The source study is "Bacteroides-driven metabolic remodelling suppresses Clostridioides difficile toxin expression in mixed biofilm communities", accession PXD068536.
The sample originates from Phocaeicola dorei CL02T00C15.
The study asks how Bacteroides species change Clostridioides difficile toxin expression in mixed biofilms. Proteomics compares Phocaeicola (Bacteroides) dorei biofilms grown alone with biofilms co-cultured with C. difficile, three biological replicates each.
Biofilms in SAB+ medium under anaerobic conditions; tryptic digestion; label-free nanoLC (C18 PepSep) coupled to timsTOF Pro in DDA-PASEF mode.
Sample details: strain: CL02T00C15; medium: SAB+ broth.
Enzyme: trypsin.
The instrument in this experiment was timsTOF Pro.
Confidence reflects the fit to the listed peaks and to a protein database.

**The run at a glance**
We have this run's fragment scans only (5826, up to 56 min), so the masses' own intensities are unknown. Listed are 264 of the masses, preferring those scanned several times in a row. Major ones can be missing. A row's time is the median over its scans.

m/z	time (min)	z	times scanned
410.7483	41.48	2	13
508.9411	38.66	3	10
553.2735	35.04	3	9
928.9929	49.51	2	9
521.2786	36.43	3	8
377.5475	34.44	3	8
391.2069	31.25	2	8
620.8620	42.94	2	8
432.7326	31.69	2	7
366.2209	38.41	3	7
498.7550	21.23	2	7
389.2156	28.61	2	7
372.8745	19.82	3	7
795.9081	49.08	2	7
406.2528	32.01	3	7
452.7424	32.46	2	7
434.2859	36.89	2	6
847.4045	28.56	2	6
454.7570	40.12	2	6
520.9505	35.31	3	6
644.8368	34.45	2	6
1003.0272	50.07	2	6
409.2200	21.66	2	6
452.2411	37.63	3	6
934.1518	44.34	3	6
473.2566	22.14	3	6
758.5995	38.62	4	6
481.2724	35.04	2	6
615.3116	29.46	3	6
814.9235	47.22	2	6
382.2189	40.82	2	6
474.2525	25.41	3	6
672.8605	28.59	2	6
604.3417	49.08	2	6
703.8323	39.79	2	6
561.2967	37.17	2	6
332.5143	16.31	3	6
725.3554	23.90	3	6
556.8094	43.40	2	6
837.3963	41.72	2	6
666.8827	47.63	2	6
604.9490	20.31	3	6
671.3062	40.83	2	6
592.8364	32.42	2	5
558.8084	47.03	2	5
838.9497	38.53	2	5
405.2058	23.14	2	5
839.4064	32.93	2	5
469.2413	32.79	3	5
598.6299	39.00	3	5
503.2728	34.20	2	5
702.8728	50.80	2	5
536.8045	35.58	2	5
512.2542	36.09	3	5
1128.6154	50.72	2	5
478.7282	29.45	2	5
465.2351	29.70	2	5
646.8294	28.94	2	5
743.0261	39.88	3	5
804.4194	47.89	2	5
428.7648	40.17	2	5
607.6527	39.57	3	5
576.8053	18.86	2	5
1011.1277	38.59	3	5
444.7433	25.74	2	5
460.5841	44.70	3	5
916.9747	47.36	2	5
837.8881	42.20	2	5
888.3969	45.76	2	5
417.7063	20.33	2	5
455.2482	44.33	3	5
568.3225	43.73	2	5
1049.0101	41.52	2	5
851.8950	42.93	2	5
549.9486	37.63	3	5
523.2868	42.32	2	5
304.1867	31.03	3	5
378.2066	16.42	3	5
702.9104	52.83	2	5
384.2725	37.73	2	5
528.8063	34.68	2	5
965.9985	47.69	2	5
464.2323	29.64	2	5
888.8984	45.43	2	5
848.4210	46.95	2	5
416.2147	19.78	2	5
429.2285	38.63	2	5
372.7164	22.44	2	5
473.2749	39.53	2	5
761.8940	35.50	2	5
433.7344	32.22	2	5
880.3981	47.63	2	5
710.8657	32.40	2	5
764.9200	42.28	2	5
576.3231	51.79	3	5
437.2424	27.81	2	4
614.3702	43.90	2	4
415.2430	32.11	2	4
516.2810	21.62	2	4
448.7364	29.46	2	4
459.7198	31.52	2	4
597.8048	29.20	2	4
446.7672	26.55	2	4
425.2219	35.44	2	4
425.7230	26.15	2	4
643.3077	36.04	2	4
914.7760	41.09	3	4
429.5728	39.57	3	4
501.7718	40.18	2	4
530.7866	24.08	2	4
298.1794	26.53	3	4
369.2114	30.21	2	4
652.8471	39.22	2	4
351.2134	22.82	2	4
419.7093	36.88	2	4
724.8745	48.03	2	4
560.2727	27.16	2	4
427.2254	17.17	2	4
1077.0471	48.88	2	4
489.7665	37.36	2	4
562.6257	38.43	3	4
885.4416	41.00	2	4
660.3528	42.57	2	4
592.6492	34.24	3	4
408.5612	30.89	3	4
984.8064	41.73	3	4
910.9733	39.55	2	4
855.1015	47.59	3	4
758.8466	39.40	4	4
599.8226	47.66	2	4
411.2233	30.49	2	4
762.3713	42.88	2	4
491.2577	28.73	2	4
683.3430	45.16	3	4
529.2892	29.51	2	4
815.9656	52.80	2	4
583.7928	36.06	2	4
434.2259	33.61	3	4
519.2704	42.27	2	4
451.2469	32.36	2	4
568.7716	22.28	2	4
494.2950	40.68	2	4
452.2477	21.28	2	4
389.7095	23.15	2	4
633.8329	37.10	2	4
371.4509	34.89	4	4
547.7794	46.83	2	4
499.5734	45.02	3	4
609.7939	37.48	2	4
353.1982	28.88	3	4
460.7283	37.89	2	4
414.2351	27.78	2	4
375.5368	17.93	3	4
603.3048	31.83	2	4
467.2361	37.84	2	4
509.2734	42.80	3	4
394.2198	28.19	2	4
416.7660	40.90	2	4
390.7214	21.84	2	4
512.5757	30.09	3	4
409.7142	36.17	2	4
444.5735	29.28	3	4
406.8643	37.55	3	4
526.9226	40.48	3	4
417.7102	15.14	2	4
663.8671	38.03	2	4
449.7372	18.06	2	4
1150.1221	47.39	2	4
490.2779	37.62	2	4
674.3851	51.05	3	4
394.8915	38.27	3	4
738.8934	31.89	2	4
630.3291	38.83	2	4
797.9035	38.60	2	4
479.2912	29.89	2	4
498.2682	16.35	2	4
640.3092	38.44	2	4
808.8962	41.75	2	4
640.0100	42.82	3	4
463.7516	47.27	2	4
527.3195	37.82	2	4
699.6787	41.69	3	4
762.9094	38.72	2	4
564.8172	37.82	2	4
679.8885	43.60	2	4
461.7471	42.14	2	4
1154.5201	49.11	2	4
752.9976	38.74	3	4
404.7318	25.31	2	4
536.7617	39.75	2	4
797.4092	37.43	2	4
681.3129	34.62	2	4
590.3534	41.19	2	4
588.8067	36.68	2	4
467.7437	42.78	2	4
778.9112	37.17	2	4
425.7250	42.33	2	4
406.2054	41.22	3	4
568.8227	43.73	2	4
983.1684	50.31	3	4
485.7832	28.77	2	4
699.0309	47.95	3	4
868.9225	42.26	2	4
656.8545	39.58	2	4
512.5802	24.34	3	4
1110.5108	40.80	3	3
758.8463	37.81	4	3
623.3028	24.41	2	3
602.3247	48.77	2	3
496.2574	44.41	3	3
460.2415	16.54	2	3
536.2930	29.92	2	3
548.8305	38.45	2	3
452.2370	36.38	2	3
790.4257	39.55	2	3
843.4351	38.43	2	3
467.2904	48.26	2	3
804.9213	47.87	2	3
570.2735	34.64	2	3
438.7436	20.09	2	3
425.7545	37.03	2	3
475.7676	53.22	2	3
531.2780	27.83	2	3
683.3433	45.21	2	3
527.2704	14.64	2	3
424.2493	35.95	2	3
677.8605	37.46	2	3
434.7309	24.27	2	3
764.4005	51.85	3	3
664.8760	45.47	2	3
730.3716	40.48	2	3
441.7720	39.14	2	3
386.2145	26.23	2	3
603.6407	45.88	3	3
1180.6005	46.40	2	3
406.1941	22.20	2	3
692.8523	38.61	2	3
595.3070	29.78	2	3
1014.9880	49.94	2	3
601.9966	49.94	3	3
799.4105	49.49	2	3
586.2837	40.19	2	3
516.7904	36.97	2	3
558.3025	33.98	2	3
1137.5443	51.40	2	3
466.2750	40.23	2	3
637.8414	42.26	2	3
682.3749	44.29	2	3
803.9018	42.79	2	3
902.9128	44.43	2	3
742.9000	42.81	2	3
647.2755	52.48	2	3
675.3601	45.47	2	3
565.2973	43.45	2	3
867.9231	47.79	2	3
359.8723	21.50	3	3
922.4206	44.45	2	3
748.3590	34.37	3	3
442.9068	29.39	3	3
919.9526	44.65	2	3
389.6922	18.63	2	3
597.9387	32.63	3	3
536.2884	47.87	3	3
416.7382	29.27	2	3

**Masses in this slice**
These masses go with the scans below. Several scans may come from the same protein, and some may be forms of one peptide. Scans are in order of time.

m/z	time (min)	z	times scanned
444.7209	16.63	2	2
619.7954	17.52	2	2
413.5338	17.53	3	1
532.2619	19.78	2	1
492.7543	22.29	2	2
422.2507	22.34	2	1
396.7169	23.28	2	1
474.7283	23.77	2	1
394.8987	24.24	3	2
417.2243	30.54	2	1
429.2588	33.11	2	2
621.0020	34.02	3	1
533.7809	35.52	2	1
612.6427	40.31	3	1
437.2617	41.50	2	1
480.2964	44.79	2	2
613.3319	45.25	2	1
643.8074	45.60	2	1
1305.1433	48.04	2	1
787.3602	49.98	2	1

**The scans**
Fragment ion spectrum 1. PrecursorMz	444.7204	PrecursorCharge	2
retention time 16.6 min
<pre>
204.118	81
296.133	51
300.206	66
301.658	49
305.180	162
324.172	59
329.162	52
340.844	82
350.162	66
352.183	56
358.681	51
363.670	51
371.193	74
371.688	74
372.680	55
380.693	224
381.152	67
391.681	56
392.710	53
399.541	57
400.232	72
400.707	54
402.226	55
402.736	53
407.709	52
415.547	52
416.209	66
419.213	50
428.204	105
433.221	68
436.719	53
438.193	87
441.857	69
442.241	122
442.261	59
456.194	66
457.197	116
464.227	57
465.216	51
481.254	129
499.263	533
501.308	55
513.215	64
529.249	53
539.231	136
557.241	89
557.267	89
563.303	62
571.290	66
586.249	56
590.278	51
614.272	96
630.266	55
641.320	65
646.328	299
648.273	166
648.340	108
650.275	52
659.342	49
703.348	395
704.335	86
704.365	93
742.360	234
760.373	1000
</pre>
Possible identities: {"GAGGFGHTGK": "99%"}
Explained peaks: int GHT = 296.133; y3 = 305.180; y7++ = 352.183; y8-H2O++ = 371.688; y8++ = 380.693; y9++ = 416.209; y4 = 442.241; y5-H2O = 481.254; y5 = 499.263; y6 = 646.328; y7 = 703.348; y8-H2O = 742.360; y8 = 760.373

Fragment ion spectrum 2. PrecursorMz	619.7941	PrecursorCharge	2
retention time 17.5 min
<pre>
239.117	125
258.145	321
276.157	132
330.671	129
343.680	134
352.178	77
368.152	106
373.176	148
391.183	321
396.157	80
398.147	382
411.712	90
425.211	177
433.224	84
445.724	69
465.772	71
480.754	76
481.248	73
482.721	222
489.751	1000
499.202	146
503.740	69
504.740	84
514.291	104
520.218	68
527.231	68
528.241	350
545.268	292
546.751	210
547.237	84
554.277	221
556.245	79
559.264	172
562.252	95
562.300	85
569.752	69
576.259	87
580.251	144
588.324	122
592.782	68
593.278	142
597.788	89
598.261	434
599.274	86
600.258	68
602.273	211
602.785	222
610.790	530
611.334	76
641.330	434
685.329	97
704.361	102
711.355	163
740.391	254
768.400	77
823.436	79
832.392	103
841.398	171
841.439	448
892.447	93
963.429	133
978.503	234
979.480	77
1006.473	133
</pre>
Possible identities: {"MEHTVIHDEK": "99%"}
Explained peaks: y2-H2O = 258.145; y2 = 276.157; y3-H2O = 373.176; y3 = 391.183; b3 = 398.147; y8-H2O++ = 480.754; y8-NH3++ = 481.248; y8++ = 489.751; b4 = 499.202; y4 = 528.241; y9-H2O++ = 545.268; b9++ = 546.751; y9++ = 554.277; b5-H2O = 580.251; b5 = 598.261; precursor-H2O++ = 610.790; y5 = 641.330; b6 = 711.355; y6 = 740.391; y7-H2O = 823.436; y7 = 841.439; b8 = 963.429; y8 = 978.503

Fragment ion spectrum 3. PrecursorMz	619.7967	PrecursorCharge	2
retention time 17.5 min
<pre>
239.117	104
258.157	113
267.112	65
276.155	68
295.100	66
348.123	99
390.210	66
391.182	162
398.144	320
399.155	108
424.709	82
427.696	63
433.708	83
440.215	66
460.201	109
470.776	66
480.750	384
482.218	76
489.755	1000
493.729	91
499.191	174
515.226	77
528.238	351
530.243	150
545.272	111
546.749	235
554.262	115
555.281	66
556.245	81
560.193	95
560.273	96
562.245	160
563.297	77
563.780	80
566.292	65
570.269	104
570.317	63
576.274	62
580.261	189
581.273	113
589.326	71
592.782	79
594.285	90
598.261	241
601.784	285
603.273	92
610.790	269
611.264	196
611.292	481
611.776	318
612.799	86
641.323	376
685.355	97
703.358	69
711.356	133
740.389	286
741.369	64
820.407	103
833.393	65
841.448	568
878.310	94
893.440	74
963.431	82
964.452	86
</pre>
The same precursor as scan 2 and at about the same time. The peaks in common include that scan's b9++, y2, y3, y4, y5, y6, y7 and y8++.
Possible identities: {"MEHTVIHDEK": "99%"}
Explained peaks: y2 = 276.155; y3 = 391.182; b3 = 398.144; b7++ = 424.709; y8-H2O++ = 480.750; b8++ = 482.218; y8++ = 489.755; b4 = 499.191; y4 = 528.238; y9-H2O++ = 545.272; b9++ = 546.749; a5 = 570.269; b5-H2O = 580.261; b5 = 598.261; precursor-H2O++ = 610.790; precursor-NH3++ = 611.292; y5 = 641.323; b6 = 711.356; y6 = 740.389; y7 = 841.448; b8 = 963.431

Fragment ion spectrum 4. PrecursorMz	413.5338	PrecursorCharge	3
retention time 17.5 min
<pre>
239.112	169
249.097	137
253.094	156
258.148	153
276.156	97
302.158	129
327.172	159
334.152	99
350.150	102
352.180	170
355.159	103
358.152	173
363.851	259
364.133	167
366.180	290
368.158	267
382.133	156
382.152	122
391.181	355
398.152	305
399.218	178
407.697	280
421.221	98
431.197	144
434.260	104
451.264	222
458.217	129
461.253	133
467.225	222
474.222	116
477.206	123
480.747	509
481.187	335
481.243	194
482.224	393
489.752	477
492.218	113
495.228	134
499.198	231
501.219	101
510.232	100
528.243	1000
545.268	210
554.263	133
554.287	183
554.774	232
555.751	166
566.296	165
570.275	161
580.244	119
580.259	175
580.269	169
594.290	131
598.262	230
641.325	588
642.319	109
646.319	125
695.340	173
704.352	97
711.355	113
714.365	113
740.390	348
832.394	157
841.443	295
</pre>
The same neutral mass as scan 3, in a different charge state and at about the same time. The peaks in common include scan 3's b8++, y2, y3, y4, y5, y6, y7 and y8++.
Possible identities: {"MEHTVIHDEK": "99%"}
Explained peaks: int HT = 239.112; int HD = 253.094; y2-H2O = 258.148; y2 = 276.156; int IHD = 366.180; int EHT = 368.158; int HDE = 382.133; y3 = 391.181; b3 = 398.152; y7++ = 421.221; int HTVI = 451.264; int EHTV = 467.225; y8-H2O++ = 480.747; b4-H2O = 481.187; y8-NH3++ = 481.243; b8++ = 482.224; y8++ = 489.752; b4 = 499.198; y4-H2O = 510.232; y4 = 528.243; y9-H2O++ = 545.268; b5-H2O = 580.259; b5 = 598.262; y5 = 641.325; b6 = 711.355; y6 = 740.390; y7 = 841.443

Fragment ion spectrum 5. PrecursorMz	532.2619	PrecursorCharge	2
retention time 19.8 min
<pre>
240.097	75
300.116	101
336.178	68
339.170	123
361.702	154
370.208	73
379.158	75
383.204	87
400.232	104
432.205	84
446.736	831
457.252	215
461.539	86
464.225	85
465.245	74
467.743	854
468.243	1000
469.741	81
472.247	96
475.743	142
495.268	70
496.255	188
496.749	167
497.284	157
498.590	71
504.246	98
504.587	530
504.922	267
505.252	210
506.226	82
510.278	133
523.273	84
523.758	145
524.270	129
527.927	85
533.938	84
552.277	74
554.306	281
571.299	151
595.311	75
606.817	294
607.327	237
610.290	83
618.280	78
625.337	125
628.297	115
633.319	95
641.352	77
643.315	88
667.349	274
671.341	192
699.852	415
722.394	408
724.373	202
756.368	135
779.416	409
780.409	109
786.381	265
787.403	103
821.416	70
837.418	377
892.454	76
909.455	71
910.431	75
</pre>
Possible identities: none found

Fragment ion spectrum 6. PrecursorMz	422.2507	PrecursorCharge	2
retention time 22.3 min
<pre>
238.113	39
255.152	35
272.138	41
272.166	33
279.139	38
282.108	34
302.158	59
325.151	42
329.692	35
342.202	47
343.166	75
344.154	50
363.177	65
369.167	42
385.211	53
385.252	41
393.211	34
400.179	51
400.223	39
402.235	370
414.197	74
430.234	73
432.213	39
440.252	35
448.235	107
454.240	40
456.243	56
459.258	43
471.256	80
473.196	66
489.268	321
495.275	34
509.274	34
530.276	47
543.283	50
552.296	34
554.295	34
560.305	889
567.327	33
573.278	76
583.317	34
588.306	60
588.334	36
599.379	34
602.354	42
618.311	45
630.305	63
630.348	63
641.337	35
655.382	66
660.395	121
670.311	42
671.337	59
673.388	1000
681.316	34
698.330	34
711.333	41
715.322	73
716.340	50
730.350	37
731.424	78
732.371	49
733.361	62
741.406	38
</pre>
Possible identities: {"AVIASPSAK": "99%"}
Explained peaks: y6-NH3++ = 272.138; y4-NH3 = 385.211; y4 = 402.235; y5-H2O = 471.256; y5 = 489.268; y6-NH3 = 543.283; y6 = 560.305; y7-H2O = 655.382; y7 = 673.388

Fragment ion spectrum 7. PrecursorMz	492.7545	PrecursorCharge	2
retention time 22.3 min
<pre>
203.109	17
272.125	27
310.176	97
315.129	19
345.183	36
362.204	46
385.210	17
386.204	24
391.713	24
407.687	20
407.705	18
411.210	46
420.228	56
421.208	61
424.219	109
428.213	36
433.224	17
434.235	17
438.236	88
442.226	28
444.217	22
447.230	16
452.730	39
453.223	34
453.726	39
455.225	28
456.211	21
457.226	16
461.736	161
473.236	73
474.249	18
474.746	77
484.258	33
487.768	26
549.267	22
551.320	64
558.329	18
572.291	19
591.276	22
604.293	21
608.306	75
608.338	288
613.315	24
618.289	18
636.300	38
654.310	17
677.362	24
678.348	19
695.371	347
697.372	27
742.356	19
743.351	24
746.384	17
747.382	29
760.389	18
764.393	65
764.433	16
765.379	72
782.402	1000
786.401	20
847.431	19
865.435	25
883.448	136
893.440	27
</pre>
Possible identities: {"TTSSGLQYK": "99%"}
Explained peaks: b3-H2O = 272.125; y2 = 310.176; int SGLQ = 386.204; y7++ = 391.713; y3-NH3 = 421.208; y8-H2O++ = 433.224; y3 = 438.236; y8++ = 442.226; y4 = 551.320; y5 = 608.338; y6-H2O = 677.362; y6-NH3 = 678.348; y6 = 695.371; y7-H2O = 764.393; y7-NH3 = 765.379; y7 = 782.402; y8-H2O = 865.435; y8 = 883.448

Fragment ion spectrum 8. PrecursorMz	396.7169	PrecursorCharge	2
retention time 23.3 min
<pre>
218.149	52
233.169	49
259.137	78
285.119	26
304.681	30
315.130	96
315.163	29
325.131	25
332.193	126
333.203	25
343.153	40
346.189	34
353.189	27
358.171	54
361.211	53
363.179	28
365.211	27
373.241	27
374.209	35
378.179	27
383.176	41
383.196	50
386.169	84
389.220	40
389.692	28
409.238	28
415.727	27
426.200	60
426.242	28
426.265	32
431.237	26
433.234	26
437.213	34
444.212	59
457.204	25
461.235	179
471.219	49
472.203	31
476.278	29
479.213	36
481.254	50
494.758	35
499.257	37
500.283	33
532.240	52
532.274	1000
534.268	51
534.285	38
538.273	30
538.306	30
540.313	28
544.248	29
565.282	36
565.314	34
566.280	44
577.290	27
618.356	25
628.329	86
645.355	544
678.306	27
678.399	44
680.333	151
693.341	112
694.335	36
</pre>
Possible identities: {"FLAENAK": "99%"}
Explained peaks: y2 = 218.149; a2 = 233.169; int AEN = 315.130; y3-NH3 = 315.163; b3 = 332.193; y4-NH3 = 444.212; b4 = 461.235; y5 = 532.274; y6-NH3 = 628.329; y6 = 645.355

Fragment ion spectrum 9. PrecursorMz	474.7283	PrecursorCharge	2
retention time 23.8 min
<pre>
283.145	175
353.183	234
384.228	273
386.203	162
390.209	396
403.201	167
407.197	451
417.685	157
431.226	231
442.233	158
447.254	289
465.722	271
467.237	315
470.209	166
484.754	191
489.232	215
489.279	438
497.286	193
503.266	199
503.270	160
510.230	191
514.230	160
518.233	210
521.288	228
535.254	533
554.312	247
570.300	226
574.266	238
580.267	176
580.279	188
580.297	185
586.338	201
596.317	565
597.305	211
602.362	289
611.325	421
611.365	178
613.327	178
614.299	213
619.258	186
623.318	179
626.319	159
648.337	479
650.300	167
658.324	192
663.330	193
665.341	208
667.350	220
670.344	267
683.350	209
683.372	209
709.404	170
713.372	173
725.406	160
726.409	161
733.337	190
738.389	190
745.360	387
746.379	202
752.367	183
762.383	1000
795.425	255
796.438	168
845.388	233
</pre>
Possible identities: {"DANLQMEK": "99%"}
Explained peaks: y3 = 407.197; precursor-H2O++ = 465.722; y4-NH3 = 518.233; y4 = 535.254; y5 = 648.337; y6-NH3 = 745.360; y6 = 762.383

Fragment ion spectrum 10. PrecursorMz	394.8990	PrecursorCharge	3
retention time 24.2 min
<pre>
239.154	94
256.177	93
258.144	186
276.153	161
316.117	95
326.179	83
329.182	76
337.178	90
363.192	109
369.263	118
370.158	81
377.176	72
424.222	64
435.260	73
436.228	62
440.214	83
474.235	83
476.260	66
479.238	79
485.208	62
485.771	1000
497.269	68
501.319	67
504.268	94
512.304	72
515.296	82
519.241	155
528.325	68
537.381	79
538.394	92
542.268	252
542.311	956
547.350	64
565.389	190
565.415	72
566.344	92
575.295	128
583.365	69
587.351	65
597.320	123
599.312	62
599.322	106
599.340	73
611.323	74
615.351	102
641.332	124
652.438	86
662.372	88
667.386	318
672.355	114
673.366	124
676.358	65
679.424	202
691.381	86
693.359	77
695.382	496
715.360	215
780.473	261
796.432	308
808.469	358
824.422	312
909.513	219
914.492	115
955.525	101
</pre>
Possible identities: {"VLVRPVGGEEK": "99%"}
Explained peaks: y2-H2O = 258.144; y2 = 276.153; int LVR = 369.263; y8++ = 436.228; int PVGGE = 440.214; y9++ = 485.771; y5 = 519.241; y10++ = 542.311; b5 = 565.389; y7 = 715.360

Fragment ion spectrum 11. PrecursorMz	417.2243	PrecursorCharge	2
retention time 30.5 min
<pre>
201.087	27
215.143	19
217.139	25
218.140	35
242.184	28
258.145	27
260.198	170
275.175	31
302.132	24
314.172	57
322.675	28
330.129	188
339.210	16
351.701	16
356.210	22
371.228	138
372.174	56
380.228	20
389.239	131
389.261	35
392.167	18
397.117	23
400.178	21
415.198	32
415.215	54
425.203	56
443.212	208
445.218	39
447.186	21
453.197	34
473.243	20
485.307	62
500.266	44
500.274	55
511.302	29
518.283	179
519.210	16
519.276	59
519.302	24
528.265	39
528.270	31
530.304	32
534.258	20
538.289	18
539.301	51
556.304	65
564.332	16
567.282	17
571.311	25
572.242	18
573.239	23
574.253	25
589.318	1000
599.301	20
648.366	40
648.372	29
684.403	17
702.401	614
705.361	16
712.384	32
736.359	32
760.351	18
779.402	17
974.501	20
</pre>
Possible identities: {"MLAEELK": "99%"}
Explained peaks: int AE = 201.087; a2 = 217.139; y2-H2O = 242.184; y2 = 260.198; int LAE = 314.172; int AEE = 330.129; y6++ = 351.701; y3-H2O = 371.228; int EEL = 372.174; y3 = 389.239; int LAEE = 443.212; b4 = 445.218; y4-H2O = 500.274; y4 = 518.283; y5-H2O = 571.311; b5 = 574.253; y5 = 589.318; y6-H2O = 684.403; y6 = 702.401

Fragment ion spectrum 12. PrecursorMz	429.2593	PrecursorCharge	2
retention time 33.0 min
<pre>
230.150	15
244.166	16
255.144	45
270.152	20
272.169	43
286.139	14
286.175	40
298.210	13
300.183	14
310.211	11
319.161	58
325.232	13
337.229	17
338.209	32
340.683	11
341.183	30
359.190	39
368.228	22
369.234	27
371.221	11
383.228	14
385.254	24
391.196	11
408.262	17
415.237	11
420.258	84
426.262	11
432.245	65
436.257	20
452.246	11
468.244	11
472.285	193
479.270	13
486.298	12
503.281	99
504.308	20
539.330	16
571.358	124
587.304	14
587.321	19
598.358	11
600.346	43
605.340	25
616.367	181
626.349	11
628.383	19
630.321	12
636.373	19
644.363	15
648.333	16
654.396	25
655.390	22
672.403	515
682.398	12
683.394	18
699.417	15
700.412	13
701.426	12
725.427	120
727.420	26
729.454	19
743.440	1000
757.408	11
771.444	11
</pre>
Possible identities: {"QILAIDGK": "99%"}
Explained peaks: y3 = 319.161; b3-NH3 = 338.209; b4-H2O = 408.262; y4 = 432.245; y5 = 503.281; y6-H2O = 598.358; y6 = 616.367; b6-H2O = 636.373; y7 = 729.454

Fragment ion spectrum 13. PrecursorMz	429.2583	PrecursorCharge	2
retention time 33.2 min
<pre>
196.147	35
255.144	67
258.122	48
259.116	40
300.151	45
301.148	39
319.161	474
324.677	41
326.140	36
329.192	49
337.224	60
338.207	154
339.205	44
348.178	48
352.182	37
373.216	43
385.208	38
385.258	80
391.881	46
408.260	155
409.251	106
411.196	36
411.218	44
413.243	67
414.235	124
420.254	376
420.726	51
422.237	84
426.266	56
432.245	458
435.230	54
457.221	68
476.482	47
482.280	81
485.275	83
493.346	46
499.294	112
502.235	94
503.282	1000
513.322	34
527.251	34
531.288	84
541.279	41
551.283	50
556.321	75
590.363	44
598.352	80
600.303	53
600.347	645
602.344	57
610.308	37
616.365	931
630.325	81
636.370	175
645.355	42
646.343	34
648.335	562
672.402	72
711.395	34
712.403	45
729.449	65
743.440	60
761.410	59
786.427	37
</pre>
Same precursor as scan 12 and at about the same time. Shared peaks include scan 12's y3, y4, y5, y6 and y7.
Possible identities: {"QILAIDGK": "99%"}
Explained peaks: y3-H2O = 301.148; y3 = 319.161; b3-H2O = 337.224; b3-NH3 = 338.207; b4-H2O = 408.260; y4-H2O = 414.235; precursor-H2O++ = 420.254; b4 = 426.266; y4 = 432.245; y5-H2O = 485.275; y5 = 503.282; y6-H2O = 598.352; y6 = 616.365; b6-H2O = 636.370; b7 = 711.395; y7 = 729.449

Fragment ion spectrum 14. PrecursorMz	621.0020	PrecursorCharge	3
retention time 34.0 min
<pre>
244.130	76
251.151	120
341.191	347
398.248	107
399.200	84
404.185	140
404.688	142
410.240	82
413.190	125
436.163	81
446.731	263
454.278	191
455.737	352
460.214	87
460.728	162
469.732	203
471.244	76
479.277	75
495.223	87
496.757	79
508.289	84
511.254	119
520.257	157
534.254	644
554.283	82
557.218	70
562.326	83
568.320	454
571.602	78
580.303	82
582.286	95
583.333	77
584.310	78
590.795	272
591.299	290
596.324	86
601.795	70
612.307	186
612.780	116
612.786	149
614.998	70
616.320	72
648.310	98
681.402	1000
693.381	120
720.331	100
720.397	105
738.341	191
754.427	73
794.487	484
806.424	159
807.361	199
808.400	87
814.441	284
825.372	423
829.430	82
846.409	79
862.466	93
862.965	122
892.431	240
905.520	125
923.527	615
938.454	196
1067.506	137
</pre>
Possible identities: {"HLKEDDSIEIINIHGK": "99%"}
Explained peaks: b2 = 251.151; y3 = 341.191; b7-H2O++ = 404.185; b7-H2O++ M+1 = 404.688; b7++ = 413.190; y4 = 454.278; b8-H2O++ = 460.728; b8++ = 469.732; b4 = 508.289; b9++ = 534.254; y10++ = 562.326; y5 = 568.320; b10-NH3++ = 582.286; b10++ = 590.795; b10++ M+1 = 591.299; precursor-H2O+++ = 614.998; y6 = 681.402; b6-H2O = 720.331; b6 = 738.341; y7 = 794.487; b7-H2O = 807.361; b7 = 825.372; b14++ = 829.430; y15++ = 862.466; y15++ M+1 = 862.965; y8-H2O = 905.520; y8 = 923.527; b8 = 938.454; b9 = 1067.506

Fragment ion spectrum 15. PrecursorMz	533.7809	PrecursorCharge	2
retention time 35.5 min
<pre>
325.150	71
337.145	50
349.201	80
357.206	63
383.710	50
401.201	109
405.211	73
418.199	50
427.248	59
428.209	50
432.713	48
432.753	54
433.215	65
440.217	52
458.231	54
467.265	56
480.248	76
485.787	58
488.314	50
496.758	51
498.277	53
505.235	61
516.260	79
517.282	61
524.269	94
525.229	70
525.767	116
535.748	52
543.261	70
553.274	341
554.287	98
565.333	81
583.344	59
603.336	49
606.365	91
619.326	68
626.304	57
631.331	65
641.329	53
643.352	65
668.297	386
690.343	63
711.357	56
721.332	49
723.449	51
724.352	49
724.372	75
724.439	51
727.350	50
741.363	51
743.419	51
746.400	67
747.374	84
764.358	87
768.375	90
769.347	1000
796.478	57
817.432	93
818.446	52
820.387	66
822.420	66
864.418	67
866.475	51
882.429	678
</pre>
Possible identities: {"AIITDSFSGR": "90%"}
Explained peaks: y8-H2O++ = 432.713; y5 = 553.274; y6 = 668.297; y7 = 769.347; y8-H2O = 864.418; y8 = 882.429

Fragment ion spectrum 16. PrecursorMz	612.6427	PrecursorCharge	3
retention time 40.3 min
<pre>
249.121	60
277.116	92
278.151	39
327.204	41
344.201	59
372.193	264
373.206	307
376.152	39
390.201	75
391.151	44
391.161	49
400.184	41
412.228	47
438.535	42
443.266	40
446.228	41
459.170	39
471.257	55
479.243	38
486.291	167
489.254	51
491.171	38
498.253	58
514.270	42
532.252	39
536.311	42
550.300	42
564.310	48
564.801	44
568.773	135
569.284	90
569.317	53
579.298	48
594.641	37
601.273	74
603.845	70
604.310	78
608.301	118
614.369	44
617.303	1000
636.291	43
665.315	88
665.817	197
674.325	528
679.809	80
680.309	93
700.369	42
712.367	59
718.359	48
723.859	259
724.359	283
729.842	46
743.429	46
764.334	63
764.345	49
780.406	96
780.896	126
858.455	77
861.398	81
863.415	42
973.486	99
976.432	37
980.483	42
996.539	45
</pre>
Possible identities: {"EFIVNPYDDEKLPEK": "99%"}
Explained peaks: a2 = 249.121; b2 = 277.116; int IVN = 327.204; b3-H2O = 372.193; y3 = 373.206; int PYD = 376.152; b3 = 390.201; b4-H2O = 471.257; y4 = 486.291; y9++ = 568.773; y10-H2O++ = 608.301; y10++ = 617.303; y11-H2O++ = 665.315; y11-NH3++ = 665.817; y11++ = 674.325; b6 = 700.369; y12++ = 723.859; y12++ M+1 = 724.359; y6 = 743.429; y13++ = 780.406; b13++ = 780.896; y7 = 858.455; b7 = 863.415; y8 = 973.486

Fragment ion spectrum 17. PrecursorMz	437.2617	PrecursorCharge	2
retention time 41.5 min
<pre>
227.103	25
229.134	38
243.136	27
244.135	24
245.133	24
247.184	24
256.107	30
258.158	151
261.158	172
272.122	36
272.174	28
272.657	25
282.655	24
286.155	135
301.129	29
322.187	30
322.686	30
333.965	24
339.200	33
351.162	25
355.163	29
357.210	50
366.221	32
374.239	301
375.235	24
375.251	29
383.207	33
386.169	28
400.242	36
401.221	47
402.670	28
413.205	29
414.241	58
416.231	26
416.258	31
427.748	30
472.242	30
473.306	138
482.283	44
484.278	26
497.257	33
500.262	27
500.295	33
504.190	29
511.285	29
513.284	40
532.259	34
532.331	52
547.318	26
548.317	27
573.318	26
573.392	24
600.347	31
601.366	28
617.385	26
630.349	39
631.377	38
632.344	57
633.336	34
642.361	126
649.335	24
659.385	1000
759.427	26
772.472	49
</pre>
Possible identities: {"TIWVLNK": "99%"}
Explained peaks: int WV-CO = 258.158; y2 = 261.158; int WV = 286.155; y3-NH3 = 357.210; y3 = 374.239; b3-H2O = 383.207; b3 = 401.221; y4 = 473.306; b4-H2O = 482.283; b4 = 500.295; int WVLN = 513.284; y5-NH3 = 642.361; y5 = 659.385; y6 = 772.472

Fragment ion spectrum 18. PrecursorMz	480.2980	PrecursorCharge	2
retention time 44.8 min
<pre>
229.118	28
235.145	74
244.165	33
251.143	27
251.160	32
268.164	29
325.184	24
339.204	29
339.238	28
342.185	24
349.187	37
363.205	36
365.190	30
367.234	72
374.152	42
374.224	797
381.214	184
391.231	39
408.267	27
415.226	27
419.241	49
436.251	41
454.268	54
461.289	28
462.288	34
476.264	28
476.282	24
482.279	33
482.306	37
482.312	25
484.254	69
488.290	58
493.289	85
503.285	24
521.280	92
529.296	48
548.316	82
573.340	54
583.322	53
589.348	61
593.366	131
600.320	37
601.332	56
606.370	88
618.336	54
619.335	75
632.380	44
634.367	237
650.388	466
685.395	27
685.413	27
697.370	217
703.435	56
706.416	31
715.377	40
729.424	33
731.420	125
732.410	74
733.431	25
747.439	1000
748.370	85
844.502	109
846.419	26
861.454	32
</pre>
Possible identities: {"LVPGLVSFK": "98%"}
Explained peaks: int PGL = 268.164; a4 = 339.238; y3-H2O = 363.205; b4 = 367.234; y7++ = 374.224; y3 = 381.214; int PGLVS = 454.268; y5 = 593.366; int PGLVSF = 601.332; y6-H2O = 632.380; y6 = 650.388; y7-H2O = 729.424; y7 = 747.439

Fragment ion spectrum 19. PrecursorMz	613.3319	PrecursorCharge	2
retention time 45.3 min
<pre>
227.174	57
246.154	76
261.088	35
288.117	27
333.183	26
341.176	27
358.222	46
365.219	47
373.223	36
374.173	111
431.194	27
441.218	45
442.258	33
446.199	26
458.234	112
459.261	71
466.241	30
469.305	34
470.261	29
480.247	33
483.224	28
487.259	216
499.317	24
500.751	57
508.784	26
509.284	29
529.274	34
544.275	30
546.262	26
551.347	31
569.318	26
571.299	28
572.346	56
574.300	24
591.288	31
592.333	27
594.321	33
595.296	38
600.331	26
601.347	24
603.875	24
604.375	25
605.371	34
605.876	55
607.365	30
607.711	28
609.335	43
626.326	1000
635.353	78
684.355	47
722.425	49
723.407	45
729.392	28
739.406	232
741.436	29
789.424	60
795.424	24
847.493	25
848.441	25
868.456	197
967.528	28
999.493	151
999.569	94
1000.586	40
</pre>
Possible identities: {"LLMELPAPDAR": "99%"}
Explained peaks: b2 = 227.174; y2 = 246.154; int ME = 261.088; b3 = 358.222; int LME = 374.173; y4 = 458.234; a4 = 459.261; b4 = 487.259; y5 = 529.274; a5 = 572.346; b5 = 600.331; y6 = 626.326; y7 = 739.406; y8 = 868.456; y9 = 999.493

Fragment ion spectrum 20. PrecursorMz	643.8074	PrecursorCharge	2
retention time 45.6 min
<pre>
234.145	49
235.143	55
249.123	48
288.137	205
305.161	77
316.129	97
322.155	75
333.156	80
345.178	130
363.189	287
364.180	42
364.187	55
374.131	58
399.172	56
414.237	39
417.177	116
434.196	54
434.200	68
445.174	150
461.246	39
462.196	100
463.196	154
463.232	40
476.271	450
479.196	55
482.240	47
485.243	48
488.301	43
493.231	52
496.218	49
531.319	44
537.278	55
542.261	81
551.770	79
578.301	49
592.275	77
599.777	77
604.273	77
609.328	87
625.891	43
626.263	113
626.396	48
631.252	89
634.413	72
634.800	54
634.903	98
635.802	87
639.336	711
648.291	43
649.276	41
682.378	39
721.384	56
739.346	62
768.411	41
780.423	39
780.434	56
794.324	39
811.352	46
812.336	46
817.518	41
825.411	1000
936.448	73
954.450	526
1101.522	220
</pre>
Possible identities: {"ANFEWYIESK": "99%"}
Explained peaks: y2 = 234.145; a3 = 305.161; b3-NH3 = 316.129; b3 = 333.156; y3-H2O = 345.178; y3 = 363.189; a4 = 434.200; b4-NH3 = 445.174; b4 = 462.196; int FEW = 463.196; int WYI = 463.232; y4 = 476.271; int YIES = 493.231; y8-H2O++ = 542.261; int EWYI = 592.275; y9-NH3++ = 599.777; int FEWY = 626.263; b5-NH3 = 631.252; precursor-H2O++ = 634.800; y5 = 639.336; b6-NH3 = 794.324; b6 = 811.352; y6 = 825.411; y7-H2O = 936.448; y7 = 954.450; y8 = 1101.522

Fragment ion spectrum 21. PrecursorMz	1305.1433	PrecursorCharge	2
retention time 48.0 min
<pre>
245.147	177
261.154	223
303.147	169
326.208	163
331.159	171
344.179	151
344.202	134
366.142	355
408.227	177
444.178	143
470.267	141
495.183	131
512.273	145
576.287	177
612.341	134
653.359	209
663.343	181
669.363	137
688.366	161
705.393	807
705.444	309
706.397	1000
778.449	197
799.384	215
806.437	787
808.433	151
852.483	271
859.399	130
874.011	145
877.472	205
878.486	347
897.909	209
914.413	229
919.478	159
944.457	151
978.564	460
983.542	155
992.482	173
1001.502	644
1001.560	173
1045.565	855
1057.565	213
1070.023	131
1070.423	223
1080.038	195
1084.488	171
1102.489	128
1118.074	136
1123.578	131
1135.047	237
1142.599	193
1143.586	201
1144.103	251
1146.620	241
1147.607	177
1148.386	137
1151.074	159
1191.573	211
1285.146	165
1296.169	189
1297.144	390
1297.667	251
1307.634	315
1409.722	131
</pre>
Possible identities: {"EVLQDTNNSTVDFTPAATPSLFNK": "90%"}
Explained peaks: y2 = 261.154; y3 = 408.227; b4 = 470.267; y6-NH3 = 688.366; y6 = 705.393; y7 = 806.437; y8 = 877.472; b8 = 914.413; y10 = 1045.565; b10-H2O = 1084.488; b10 = 1102.489; y11 = 1146.620

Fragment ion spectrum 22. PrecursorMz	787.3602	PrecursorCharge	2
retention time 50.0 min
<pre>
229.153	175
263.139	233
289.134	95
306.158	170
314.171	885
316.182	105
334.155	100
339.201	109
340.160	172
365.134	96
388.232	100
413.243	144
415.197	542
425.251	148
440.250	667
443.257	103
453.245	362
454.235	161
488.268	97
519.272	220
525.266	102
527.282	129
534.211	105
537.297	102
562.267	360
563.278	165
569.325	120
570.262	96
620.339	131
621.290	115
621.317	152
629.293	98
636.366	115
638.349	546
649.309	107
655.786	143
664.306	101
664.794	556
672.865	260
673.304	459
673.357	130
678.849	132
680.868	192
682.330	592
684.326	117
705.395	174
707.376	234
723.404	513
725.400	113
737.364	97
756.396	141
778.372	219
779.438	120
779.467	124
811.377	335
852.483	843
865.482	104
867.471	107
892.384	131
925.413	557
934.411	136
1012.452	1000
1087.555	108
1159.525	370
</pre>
Possible identities: {"DIWFSNEYMNVR": "99%"}
Explained peaks: y3 = 388.232; b3 = 415.197; y4 = 519.272; b4 = 562.267; y10-H2O++ = 664.306; y10-NH3++ = 664.794; y10++ = 673.304; y5 = 682.330; y6 = 811.377; b7 = 892.384; y7 = 925.413; y8 = 1012.452; y9 = 1159.525

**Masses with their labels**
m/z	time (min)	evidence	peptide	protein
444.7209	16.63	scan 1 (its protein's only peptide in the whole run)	GAGGFGHTGK	dut (rests on one peptide)
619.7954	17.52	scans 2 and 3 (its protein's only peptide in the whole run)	MEHTVIHDEK	N-acetyltransferase (A0A076J4V4) (rests on one peptide)
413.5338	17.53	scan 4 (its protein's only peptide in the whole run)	MEHTVIHDEK	N-acetyltransferase (A0A076J4V4) (rests on one peptide)
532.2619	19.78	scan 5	not assigned	-
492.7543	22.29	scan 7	TTSSGLQYK	Peptidyl-prolyl cis-trans isomerase (A0A5C6KBL2)
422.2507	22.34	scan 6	AVIASPSAK	rplI
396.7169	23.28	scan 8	FLAENAK	Peptidyl-prolyl cis-trans isomerase (A0A5C6KBL2)
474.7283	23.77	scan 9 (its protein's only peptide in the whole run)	DANLQMEK	Histone H1 (A0A076IRB1) (rests on one peptide)
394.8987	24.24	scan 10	VLVRPVGGEEK	NigD-like protein (A0A4Q5HYI8)
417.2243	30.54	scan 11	MLAEELK	rplI
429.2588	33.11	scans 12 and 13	QILAIDGK	DNA-binding response regulator (A0AA37KC78)
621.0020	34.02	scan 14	HLKEDDSIEIINIHGK	DNA-binding response regulator (A0AA37KC78)
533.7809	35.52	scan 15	AIITDSFSGR	pyk
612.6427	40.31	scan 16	EFIVNPYDDEKLPEK	Biopolymer transporter ExbD (A0A076IW69)
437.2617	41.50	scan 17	TIWVLNK	DUF4876 domain-containing protein (A0A4Q5HZ18)
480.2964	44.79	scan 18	LVPGLVSFK	NigD-like protein (A0A4Q5HYI8)
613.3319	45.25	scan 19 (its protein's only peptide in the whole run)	LLMELPAPDAR	pelA (rests on one peptide)
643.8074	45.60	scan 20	ANFEWYIESK	DUF4876 domain-containing protein (A0A4Q5HZ18)
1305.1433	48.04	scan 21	EVLQDTNNSTVDFTPAATPSLFNK	DUF4876 domain-containing protein (A0A4Q5HZ18)
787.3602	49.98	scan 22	DIWFSNEYMNVR	NigD-like protein (A0A4Q5HYI8)

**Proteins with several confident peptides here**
- Scans 6 and 11: 2 peptides of Large ribosomal subunit protein bL9 (rplI, A0A5C6L934). These scans cover residues 36-44 and 46-52 of its 147 residues.
- Scans 7 and 8: 2 peptides of Peptidyl-prolyl cis-trans isomerase (FSA04_17725, A0A5C6KBL2). These scans cover residues 169-175 and 181-189 of its 288 residues.
- Scans 10, 18 and 22: 3 peptides of NigD-like protein (F2Y51_05070, A0A4Q5HYI8). These scans cover residues 130-141, 185-193 and 209-219 of its 244 residues.
- Scans 12, 13 and 14: 2 peptides of DNA-binding response regulator (CE91St7_00160, A0AA37KC78). These scans cover residues 149-156 and 210-225 of its 235 residues.
- Scans 17, 20 and 21: 3 peptides of DUF4876 domain-containing protein (F2Y51_02705, A0A4Q5HZ18). These scans cover residues 241-250, 270-276 and 381-404 of its 404 residues.